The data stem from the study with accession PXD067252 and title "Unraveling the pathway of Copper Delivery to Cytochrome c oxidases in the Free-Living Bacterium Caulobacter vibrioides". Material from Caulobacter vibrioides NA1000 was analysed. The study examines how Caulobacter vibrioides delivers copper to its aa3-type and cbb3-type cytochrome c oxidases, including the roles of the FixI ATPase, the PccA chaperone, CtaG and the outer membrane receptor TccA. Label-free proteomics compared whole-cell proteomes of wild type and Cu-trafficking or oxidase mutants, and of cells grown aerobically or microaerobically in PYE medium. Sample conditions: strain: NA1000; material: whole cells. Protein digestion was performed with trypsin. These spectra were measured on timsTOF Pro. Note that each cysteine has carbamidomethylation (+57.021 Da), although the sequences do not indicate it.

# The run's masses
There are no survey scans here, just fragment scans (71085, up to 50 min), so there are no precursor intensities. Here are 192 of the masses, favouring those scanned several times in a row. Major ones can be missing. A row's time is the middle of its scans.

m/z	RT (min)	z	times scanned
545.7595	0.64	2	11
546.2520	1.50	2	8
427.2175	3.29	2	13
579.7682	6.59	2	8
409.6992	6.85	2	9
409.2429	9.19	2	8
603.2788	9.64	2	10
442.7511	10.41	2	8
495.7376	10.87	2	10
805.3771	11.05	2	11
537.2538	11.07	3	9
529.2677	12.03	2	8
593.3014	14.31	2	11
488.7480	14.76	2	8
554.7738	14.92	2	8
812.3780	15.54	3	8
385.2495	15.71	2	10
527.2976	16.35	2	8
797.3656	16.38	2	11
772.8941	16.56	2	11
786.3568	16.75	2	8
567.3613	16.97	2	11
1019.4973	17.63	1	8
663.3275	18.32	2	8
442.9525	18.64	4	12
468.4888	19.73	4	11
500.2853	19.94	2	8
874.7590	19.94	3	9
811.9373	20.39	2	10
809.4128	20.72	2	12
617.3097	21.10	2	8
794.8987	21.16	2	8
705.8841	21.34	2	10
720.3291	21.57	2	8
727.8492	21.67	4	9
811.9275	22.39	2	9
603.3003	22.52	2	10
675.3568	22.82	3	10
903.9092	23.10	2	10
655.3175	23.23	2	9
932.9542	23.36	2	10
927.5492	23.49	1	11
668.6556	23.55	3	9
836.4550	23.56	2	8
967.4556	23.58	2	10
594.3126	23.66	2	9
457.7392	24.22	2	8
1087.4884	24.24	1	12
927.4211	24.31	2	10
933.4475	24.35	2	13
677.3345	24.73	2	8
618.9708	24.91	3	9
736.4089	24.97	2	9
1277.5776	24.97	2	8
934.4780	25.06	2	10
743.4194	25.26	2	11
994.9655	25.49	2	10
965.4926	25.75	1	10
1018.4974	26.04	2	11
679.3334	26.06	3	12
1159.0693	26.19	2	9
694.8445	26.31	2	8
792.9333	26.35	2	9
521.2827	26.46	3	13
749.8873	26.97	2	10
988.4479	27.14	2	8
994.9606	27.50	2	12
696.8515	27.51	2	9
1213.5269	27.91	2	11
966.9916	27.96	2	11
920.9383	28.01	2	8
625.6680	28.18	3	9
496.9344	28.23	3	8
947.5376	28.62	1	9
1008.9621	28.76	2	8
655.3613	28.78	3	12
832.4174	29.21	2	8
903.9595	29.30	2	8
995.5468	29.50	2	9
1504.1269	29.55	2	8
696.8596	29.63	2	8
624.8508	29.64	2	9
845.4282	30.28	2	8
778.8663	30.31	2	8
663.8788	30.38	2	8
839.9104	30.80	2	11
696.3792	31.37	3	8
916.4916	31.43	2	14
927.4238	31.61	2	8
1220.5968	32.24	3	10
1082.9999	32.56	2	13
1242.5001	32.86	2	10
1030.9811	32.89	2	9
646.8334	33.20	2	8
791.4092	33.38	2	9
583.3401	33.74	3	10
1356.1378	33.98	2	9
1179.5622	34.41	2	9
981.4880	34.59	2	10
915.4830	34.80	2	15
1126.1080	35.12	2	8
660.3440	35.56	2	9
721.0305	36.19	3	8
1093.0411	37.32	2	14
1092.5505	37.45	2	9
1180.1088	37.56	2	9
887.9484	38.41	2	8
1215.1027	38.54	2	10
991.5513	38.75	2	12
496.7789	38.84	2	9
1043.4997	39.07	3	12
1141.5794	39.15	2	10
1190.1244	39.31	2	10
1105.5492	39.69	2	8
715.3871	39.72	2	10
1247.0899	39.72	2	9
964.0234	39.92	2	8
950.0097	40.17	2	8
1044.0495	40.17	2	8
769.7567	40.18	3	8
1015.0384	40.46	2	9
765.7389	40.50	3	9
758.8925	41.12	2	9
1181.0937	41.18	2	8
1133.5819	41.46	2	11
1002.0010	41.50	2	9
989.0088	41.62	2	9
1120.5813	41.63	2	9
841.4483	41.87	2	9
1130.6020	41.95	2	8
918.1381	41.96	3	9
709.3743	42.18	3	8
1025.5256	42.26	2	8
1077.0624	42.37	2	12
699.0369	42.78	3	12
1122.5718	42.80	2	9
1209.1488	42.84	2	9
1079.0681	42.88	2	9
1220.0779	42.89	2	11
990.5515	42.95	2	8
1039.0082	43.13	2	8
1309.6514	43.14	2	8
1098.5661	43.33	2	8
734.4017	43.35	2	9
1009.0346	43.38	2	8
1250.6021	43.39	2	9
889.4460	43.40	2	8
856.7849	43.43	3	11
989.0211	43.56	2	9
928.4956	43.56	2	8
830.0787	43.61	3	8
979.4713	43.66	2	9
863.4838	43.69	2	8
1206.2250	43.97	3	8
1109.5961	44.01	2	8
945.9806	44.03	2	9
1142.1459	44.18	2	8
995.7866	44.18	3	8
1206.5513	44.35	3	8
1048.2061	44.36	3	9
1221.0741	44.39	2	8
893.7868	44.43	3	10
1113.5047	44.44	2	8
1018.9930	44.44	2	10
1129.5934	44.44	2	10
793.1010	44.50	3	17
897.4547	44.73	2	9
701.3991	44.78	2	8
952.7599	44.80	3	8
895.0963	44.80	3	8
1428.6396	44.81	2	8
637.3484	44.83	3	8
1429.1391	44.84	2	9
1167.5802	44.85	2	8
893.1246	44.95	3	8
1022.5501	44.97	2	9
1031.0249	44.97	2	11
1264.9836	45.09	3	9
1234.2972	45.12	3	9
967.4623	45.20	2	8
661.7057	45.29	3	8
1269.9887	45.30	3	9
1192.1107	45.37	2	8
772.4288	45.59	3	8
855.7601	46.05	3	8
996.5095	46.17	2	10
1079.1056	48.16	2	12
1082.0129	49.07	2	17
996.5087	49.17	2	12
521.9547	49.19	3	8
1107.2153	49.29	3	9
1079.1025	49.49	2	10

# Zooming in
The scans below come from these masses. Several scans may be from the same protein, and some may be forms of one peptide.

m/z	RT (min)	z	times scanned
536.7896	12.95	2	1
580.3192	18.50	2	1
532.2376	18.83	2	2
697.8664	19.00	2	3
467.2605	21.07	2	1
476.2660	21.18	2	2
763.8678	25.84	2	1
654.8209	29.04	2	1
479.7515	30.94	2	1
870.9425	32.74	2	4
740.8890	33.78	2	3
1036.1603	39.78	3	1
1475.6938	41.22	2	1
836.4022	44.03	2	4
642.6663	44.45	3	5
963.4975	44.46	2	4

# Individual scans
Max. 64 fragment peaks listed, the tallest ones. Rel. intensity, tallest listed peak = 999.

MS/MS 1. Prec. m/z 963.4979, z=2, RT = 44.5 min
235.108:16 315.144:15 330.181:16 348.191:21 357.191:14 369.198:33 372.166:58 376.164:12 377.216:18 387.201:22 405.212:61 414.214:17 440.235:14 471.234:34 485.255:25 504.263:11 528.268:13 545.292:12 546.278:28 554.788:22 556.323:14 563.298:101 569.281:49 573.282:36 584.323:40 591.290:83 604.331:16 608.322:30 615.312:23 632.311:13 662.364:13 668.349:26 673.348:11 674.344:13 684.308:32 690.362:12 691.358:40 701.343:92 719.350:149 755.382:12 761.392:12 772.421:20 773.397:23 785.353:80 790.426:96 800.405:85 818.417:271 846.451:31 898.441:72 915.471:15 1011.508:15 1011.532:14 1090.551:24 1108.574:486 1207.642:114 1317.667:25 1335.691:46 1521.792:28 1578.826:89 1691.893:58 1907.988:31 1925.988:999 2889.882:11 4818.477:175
Match: SFLGWQVPILTDEAHGR
Reliability: 0.99
From: Aspartokinase (CCNA_00886, A0A0H3C6R1)
Ion assignments:
  369.20 y3
  440.24 y4
  569.28 y5
  684.31 y6
  785.35 y7
  898.44 y8
  1011.53 y9
  1108.57 y10
  554.79 y10++
  1207.64 y11
  604.33 y11++
  1335.69 y12
  668.35 y12++
  1521.79 y13
  761.39 y13++
  1578.83 y14
  1691.89 y15
  846.45 y15++
  235.11 b2
  348.19 b3
  405.21 b4
  591.29 b5
  719.35 b6
  818.42 b7
  915.47 b8
  1090.55 y10-H2O
  546.28 y10-NH3++
  1317.67 y12-H2O
  330.18 b3-H2O
  387.20 b4-H2O
  573.28 b5-H2O
  701.34 b6-H2O
  800.41 b7-H2O
  377.22 a4
  563.30 a5
  691.36 a6
  790.43 a7
  1925.99 precursor
  315.14 WQ internal
  357.19 LGW internal
  372.17 GWQ internal
  414.21 WQV internal
  471.23 GWQV internal
  504.26 FLGW internal

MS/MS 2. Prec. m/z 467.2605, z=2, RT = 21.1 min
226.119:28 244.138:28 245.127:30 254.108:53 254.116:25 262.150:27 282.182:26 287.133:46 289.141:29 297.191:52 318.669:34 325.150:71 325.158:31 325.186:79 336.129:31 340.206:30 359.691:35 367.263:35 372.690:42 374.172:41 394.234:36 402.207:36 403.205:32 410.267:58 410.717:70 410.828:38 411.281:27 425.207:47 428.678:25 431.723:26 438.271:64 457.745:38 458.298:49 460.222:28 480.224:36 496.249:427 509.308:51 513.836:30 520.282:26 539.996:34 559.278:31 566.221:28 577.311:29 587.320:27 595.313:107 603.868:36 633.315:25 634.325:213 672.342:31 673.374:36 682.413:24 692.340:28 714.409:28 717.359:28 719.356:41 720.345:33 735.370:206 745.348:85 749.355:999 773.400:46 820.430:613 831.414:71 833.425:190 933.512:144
Match: unknown

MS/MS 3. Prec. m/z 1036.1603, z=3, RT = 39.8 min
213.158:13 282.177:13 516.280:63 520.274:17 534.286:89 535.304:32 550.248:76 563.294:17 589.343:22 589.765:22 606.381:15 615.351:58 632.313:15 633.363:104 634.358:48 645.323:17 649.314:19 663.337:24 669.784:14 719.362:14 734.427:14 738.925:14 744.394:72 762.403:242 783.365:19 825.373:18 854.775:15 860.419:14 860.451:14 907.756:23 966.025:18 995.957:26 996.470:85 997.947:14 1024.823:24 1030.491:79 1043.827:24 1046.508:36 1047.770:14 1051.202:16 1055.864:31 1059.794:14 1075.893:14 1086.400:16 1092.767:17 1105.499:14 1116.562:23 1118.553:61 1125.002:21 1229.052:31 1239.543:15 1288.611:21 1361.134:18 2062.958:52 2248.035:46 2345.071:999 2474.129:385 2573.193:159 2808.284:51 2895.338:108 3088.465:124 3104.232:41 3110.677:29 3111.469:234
Match: VLSSFVEPGEAPGQGTIVCDEEEIMEKR
Reliability: 0.90
From: Aspartokinase (CCNA_00886, A0A0H3C6R1)
Ion assignments:
  563.29 y4
  589.77 y9++
  669.78 y10++
  995.96 y17++
  2248.04 y20
  2345.07 y21
  2474.13 y22
  2573.19 y23
  213.16 b2
  534.29 b5
  633.36 b6
  762.40 b7
  1116.56 b11
  1229.05 y22-NH3++
  282.18 b3-H2O
  516.28 b5-H2O
  615.35 b6-H2O
  744.39 b7-H2O
  1030.49 precursor-NH3+++

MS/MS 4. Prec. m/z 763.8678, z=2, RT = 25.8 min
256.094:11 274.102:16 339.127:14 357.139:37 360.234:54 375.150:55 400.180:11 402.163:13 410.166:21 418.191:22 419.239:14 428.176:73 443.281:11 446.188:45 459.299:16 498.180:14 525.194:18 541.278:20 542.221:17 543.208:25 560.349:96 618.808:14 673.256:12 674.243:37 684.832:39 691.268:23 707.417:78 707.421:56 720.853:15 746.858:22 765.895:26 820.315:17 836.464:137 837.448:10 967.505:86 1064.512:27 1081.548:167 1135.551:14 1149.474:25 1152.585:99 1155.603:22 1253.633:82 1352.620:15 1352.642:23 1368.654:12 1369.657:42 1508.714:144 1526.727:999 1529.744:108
Match: SADTANMEFTVGKR
Reliability: 0.99
From: Aspartokinase (CCNA_00886, A0A0H3C6R1)
Ion assignments:
  360.23 y3
  459.30 y4
  560.35 y5
  707.42 y6
  836.46 y7
  967.51 y8
  1081.55 y9
  541.28 y9++
  1152.59 y10
  1253.63 y11
  1368.65 y12
  684.83 y12++
  274.10 b3
  375.15 b4
  446.19 b5
  691.27 b7
  820.32 b8
  1352.62 b13
  1064.51 y9-NH3
  1135.55 y10-NH3
  618.81 y11-NH3++
  256.09 b3-H2O
  357.14 b4-H2O
  428.18 b5-H2O
  542.22 b6-H2O
  543.21 b6-NH3
  673.26 b7-H2O
  674.24 b7-NH3
  1149.47 b11-H2O
  418.19 a5
  1526.73 precursor
  402.16 DTAN internal

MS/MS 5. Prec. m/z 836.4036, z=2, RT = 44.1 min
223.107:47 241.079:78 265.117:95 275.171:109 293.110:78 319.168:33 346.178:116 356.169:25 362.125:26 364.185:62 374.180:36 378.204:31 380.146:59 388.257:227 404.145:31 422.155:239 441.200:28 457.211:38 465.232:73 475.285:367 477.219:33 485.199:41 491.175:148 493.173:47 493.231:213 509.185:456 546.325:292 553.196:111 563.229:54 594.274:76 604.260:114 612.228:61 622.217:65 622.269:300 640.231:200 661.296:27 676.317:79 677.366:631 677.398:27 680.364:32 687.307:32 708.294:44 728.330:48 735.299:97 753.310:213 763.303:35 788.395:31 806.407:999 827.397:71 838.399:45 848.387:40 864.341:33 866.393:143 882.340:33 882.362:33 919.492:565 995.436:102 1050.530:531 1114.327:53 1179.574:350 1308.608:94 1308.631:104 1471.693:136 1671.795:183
Match: ISYEEMLEMASLGAK
Reliability: 0.99
From: Aspartokinase (CCNA_00886, A0A0H3C6R1)
Ion assignments:
  275.17 y3
  388.26 y4
  475.29 y5
  546.33 y6
  677.37 y7
  806.41 y8
  919.49 y9
  1050.53 y10
  1179.57 y11
  1308.61 y12
  1471.69 y13
  364.19 b3
  493.23 b4
  622.27 b5
  753.31 b6
  866.39 b7
  995.44 b8
  788.40 y8-H2O
  346.18 b3-H2O
  604.26 b5-H2O
  735.30 b6-H2O
  848.39 b7-H2O
  465.23 a4
  594.27 a5
  838.40 a7
  827.40 precursor-H2O++
  1671.80 precursor
  380.15 SYE internal
  404.15 YEE-H2O internal
  422.16 YEE internal
  509.19 SYEE internal
  553.20 YEEM internal

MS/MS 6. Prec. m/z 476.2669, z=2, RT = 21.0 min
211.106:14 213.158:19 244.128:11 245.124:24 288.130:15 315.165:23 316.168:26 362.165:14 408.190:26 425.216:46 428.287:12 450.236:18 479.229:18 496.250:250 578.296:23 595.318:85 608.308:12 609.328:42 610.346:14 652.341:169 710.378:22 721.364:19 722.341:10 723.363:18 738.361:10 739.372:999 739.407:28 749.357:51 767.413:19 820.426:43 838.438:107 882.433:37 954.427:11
Match: IVSGVAYSR
Reliability: 0.99
From: Aspartokinase (CCNA_00886, A0A0H3C6R1)
Ion assignments:
  425.22 y3
  496.25 y4
  595.32 y5
  652.34 y6
  739.37 y7
  838.44 y8
  213.16 b2
  245.12 y2-NH3
  408.19 y3-NH3
  479.23 y4-NH3
  578.30 y5-NH3
  721.36 y7-H2O
  722.34 y7-NH3
  820.43 y8-H2O
  244.13 VSG internal
  315.17 SGVA internal

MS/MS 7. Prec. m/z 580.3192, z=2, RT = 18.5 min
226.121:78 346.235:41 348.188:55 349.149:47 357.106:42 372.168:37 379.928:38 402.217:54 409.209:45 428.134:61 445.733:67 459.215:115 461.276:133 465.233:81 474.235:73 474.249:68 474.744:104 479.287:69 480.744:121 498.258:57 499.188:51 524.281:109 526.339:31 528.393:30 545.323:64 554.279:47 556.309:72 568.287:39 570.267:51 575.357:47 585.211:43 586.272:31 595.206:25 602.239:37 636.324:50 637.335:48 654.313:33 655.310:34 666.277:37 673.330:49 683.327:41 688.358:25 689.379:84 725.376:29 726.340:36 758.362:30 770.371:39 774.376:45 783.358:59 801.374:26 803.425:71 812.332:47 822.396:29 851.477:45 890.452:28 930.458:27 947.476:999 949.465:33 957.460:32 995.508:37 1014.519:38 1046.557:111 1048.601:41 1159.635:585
Match: LVGSNDLDKAK
Reliability: 0.99
From: Glyoxalase family protein (CCNA_01038, A0A0H3C765)
Ion assignments:
  461.28 y4
  689.38 y6
  803.43 y7
  402.22 y7++
  890.45 y8
  445.73 y8++
  947.48 y9
  474.25 y9++
  1046.56 y10
  586.27 b6
  930.46 y9-NH3
  465.23 y9-H2O++
  995.51 b10-H2O
  498.26 b10-H2O++
  1159.64 precursor

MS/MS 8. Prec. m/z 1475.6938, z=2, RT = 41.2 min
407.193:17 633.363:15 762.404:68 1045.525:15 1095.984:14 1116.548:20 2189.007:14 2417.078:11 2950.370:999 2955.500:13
Relative to scan 3, the neutral mass is about 156.09 Da lighter. The peaks in common include that scan's b6, b7 and b11. Moved by the same mass: scan 3's y21 to 2189.01 (y20 here), y23 to 2417.08 (y22 here).
Match: VLSSFVEPGEAPGQGTIVCDEEEIMEK
Reliability: 0.60
From: Aspartokinase (CCNA_00886, A0A0H3C6R1), if the peptide is right
Ion assignments:
  407.19 y3
  2189.01 y20
  2417.08 y22
  633.36 b6
  762.40 b7
  1045.53 b10
  1116.55 b11
  2950.37 precursor

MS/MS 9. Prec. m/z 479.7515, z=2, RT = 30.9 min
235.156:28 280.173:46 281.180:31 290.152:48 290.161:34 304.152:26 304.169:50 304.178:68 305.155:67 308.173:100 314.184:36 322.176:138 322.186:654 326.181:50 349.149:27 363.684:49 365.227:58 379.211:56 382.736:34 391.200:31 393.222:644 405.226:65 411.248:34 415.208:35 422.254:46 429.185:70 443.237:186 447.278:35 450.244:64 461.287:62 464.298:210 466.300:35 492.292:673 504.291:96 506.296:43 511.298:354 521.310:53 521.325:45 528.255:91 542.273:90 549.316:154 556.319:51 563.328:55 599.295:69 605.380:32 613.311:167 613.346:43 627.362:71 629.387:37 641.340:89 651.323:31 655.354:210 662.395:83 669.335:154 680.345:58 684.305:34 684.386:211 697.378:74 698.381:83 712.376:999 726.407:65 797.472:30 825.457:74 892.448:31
Match: ALHAVYGLD
Reliability: 0.99
From: Aspartokinase (CCNA_00886, A0A0H3C6R1)
Ion assignments:
  304.15 y3
  322.19 b3
  393.22 b4
  492.29 b5
  655.35 b6
  712.38 b7
  825.46 b8
  304.18 b3-H2O
  365.23 a4
  464.30 a5
  627.36 a6
  308.17 HAV internal
  391.20 AVYG internal

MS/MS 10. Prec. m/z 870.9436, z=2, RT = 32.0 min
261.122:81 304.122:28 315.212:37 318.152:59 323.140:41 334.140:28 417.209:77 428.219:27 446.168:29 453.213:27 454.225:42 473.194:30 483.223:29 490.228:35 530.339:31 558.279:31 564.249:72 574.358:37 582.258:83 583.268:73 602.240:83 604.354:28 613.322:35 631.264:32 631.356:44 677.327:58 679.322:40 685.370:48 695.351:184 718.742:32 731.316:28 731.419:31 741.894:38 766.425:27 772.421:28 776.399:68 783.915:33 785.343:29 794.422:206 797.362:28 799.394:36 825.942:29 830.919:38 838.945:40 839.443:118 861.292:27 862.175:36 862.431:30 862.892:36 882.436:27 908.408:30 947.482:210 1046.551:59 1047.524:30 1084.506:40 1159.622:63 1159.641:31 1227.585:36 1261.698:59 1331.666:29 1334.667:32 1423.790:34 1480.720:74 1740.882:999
Match: M(+15.99)IGYTLVGSNDLDKAK
Reliability: 0.90
From: Glyoxalase family protein (CCNA_01038, A0A0H3C765)
Ion assignments:
  574.36 y5
  947.48 y9
  1046.55 y10
  1159.64 y11
  261.12 b2
  318.15 b3
  582.26 b5
  695.35 b6
  794.42 b7
  564.25 b5-H2O
  677.33 b6-H2O
  776.40 b7-H2O
  766.43 a7
  838.95 precursor-CH4SO++
  862.43 precursor-NH3++
  1740.88 precursor

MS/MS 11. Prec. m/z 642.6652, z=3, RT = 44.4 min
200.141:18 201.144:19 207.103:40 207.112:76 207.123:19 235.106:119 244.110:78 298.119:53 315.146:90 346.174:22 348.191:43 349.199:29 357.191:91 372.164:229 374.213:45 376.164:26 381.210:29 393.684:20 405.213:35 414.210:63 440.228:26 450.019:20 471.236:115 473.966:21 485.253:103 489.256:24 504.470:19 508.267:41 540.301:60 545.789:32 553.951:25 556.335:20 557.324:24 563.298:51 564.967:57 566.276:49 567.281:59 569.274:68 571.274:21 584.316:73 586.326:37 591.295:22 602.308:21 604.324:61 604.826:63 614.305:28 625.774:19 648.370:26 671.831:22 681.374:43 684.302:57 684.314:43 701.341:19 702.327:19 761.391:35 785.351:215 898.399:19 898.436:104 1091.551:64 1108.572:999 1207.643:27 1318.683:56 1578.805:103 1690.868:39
The same neutral mass as scan 1, at another charge and at about the same time. The peaks in common include that scan's y6, y7, y8, y10, y11, y11++, y13++ and y14.
Match: SFLGWQVPILTDEAHGR
Reliability: 0.99
From: Aspartokinase (CCNA_00886, A0A0H3C6R1)
Ion assignments:
  569.27 y5
  684.30 y6
  785.35 y7
  898.44 y8
  1108.57 y10
  1207.64 y11
  604.32 y11++
  761.39 y13++
  1578.81 y14
  235.11 b2
  348.19 b3
  405.21 b4
  591.30 b5
  1091.55 y10-NH3
  545.79 y10-H2O++
  1318.68 y12-NH3
  701.34 b6-H2O
  702.33 b6-NH3
  207.11 a2
  563.30 a5
  315.15 WQ internal
  357.19 LGW internal
  372.16 GWQ internal
  414.21 WQV internal
  471.24 GWQV internal
  485.25 LGWQ internal
  540.30 PILTD internal
  604.83 y11++ M+1

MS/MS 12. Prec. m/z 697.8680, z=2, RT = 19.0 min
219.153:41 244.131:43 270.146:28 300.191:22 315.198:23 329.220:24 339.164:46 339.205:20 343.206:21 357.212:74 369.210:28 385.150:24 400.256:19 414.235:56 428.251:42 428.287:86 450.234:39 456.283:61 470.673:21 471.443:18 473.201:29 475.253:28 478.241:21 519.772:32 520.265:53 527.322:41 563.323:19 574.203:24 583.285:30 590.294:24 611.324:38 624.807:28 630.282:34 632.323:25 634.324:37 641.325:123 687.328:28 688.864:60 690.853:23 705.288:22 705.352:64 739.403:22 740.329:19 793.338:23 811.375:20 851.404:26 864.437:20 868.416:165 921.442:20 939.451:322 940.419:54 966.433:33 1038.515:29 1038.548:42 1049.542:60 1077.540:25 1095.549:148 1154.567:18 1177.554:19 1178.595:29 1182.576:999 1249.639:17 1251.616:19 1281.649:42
Against scan 6, this peptide measures about 443.20 Da heavier. Shifted by that mass: that scan's y3 to 868.42 (y7 here), y4 to 939.45 (y8 here), y5 to 1038.52 (y9 here), y6 to 1095.55 (y10 here), y7 to 1182.58 (y11 here).
Match: IVSGVAYSRDEAK
Reliability: 0.99
From: Aspartokinase (CCNA_00886, A0A0H3C6R1)
Ion assignments:
  705.35 y6
  868.42 y7
  939.45 y8
  1038.52 y9
  519.77 y9++
  1095.55 y10
  1182.58 y11
  1281.65 y12
  641.33 y12++
  300.19 b3
  357.21 b4
  456.28 b5
  527.32 b6
  624.81 b12++
  851.40 y7-NH3
  921.44 y8-H2O
  1077.54 y10-H2O
  583.29 y11-NH3++
  632.32 y12-H2O++
  339.21 b4-H2O
  329.22 a4
  428.29 a5
  688.86 precursor-H2O++
  244.13 VSG internal
  478.24 AYSR internal

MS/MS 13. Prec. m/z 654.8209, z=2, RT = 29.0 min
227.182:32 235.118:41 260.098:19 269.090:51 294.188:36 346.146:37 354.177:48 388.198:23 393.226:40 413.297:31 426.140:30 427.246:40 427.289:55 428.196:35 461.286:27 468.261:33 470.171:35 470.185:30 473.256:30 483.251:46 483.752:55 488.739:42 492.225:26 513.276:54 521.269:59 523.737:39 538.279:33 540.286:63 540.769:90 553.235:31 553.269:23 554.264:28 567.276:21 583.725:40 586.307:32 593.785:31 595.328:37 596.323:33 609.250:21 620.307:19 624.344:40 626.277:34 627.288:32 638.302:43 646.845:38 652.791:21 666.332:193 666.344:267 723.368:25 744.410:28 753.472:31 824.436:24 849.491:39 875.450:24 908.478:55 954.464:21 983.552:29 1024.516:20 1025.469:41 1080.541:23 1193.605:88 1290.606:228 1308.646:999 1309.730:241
Match: DLDGNKLCAFR
Reliability: 0.99
From: Glyoxalase family protein (CCNA_01038, A0A0H3C765)
Ion assignments:
  393.23 y3
  666.34 y5
  908.48 y7
  483.25 y8++
  1080.54 y9
  540.77 y9++
  1193.61 y10
  626.28 b6-NH3
  1308.65 precursor
  483.75 y8++ M+1

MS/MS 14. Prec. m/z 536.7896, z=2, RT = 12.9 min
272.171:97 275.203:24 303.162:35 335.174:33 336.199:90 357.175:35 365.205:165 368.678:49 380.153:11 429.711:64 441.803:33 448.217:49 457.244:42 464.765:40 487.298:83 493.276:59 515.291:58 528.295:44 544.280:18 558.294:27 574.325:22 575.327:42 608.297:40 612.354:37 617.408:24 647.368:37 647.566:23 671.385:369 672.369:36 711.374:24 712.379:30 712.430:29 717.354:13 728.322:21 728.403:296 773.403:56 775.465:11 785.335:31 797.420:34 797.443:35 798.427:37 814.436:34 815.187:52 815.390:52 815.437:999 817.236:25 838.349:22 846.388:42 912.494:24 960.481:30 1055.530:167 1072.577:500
Match: SGISGPSSKPR
Reliability: 0.99
From: FlhB-like flagellar protein (CCNA_01984, A0A0H3C9K5)
Ion assignments:
  272.17 y2
  487.30 y4
  574.33 y5
  671.39 y6
  336.20 y6++
  728.40 y7
  815.44 y8
  464.77 y9++
  493.28 y10++
  711.37 y7-NH3
  797.42 y8-H2O
  1072.58 precursor

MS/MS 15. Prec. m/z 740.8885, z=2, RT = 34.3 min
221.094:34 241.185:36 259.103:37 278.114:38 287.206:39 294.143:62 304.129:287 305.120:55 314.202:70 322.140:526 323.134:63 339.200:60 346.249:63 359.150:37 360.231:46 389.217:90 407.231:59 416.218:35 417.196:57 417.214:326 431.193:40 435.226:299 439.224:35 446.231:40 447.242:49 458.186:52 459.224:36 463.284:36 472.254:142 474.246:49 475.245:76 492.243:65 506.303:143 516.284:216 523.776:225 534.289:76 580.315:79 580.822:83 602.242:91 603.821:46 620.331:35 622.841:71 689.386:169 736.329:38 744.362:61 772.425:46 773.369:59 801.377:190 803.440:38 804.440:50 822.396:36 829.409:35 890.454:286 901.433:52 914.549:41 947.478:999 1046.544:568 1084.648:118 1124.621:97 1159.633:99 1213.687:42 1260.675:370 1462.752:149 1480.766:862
Against scan 7, this peptide measures about 321.14 Da heavier. Recurring here: scan 7's y6, y7, y8, y9, y9++ and y10.
Match: GYTLVGSNDLDKAK
Reliability: 0.99
From: Glyoxalase family protein (CCNA_01038, A0A0H3C765)
Ion assignments:
  346.25 y3
  689.39 y6
  803.44 y7
  890.45 y8
  947.48 y9
  474.25 y9++
  1046.54 y10
  523.78 y10++
  1159.63 y11
  580.32 y11++
  1260.68 y12
  221.09 b2
  322.14 b3
  435.23 b4
  534.29 b5
  304.13 b3-H2O
  417.21 b4-H2O
  516.28 b5-H2O
  294.14 a3
  407.23 a4
  1480.77 precursor
  259.10 GSN internal
  458.19 NDLD internal
  580.82 y11++ M+1

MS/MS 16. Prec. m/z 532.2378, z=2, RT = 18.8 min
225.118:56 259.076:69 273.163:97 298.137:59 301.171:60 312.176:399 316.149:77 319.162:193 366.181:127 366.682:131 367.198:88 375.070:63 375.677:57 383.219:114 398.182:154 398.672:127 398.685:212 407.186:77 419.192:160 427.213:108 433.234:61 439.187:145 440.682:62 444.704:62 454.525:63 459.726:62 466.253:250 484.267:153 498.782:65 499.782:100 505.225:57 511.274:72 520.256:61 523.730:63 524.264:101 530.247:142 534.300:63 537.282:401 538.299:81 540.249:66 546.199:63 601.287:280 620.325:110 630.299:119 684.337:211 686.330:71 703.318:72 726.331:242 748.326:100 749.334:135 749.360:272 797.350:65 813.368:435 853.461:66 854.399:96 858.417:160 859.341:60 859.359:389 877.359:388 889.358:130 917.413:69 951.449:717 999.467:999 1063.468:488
Match: SVEM(+15.99)AM(+15.99)AHR
Reliability: 0.99
From: Aspartokinase (CCNA_00886, A0A0H3C6R1)
Ion assignments:
  312.18 y2
  383.22 y3
  530.25 y4
  601.29 y5
  748.33 y6
  877.36 y7
  439.19 y7++
  316.15 b3
  889.36 b8
  466.25 y4-CH4SO
  813.37 y7-CH4SO
  859.36 y7-H2O
  407.19 y7-CH4SO++
  298.14 b3-H2O
  523.73 precursor-NH3++
  1063.47 precursor

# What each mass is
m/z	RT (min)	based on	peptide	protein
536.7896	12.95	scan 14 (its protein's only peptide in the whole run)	SGISGPSSKPR	FlhB-like flagellar protein (A0A0H3C9K5) (rests on one peptide)
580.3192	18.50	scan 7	LVGSNDLDKAK	Glyoxalase family protein (A0A0H3C765)
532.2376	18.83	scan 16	SVEM(+15.99)AM(+15.99)AHR	Aspartokinase (A0A0H3C6R1)
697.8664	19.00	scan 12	IVSGVAYSRDEAK	Aspartokinase (A0A0H3C6R1)
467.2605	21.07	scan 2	unknown	-
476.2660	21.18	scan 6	IVSGVAYSR	Aspartokinase (A0A0H3C6R1)
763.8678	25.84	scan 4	SADTANMEFTVGKR	Aspartokinase (A0A0H3C6R1)
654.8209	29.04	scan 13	DLDGNKLCAFR	Glyoxalase family protein (A0A0H3C765)
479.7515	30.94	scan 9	ALHAVYGLD	Aspartokinase (A0A0H3C6R1)
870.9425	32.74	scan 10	M(+15.99)IGYTLVGSNDLDKAK	Glyoxalase family protein (A0A0H3C765)
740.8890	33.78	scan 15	GYTLVGSNDLDKAK	Glyoxalase family protein (A0A0H3C765)
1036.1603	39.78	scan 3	VLSSFVEPGEAPGQGTIVCDEEEIMEKR	Aspartokinase (A0A0H3C6R1)
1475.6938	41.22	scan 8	VLSSFVEPGEAPGQGTIVCDEEEIMEK (uncertain)	Aspartokinase (A0A0H3C6R1), if the peptide is right
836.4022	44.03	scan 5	ISYEEMLEMASLGAK	Aspartokinase (A0A0H3C6R1)
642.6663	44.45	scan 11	SFLGWQVPILTDEAHGR	Aspartokinase (A0A0H3C6R1)
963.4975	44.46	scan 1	SFLGWQVPILTDEAHGR	Aspartokinase (A0A0H3C6R1)

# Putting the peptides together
- Scans 1, 3, 4, 5, 6, 9, 11, 12 and 16: 8 peptides of Aspartokinase (CCNA_00886, A0A0H3C6R1). These scans cover residues 99-115, 199-213, 219-227, 232-272, 309-322 and 405-413 of its 415 residues. Scan 8 may belong here too.
- Scans 7, 10, 13 and 15: 4 peptides of Glyoxalase family protein (CCNA_01038, A0A0H3C765). These scans cover residues 1-16 and 115-125 of its 129 residues.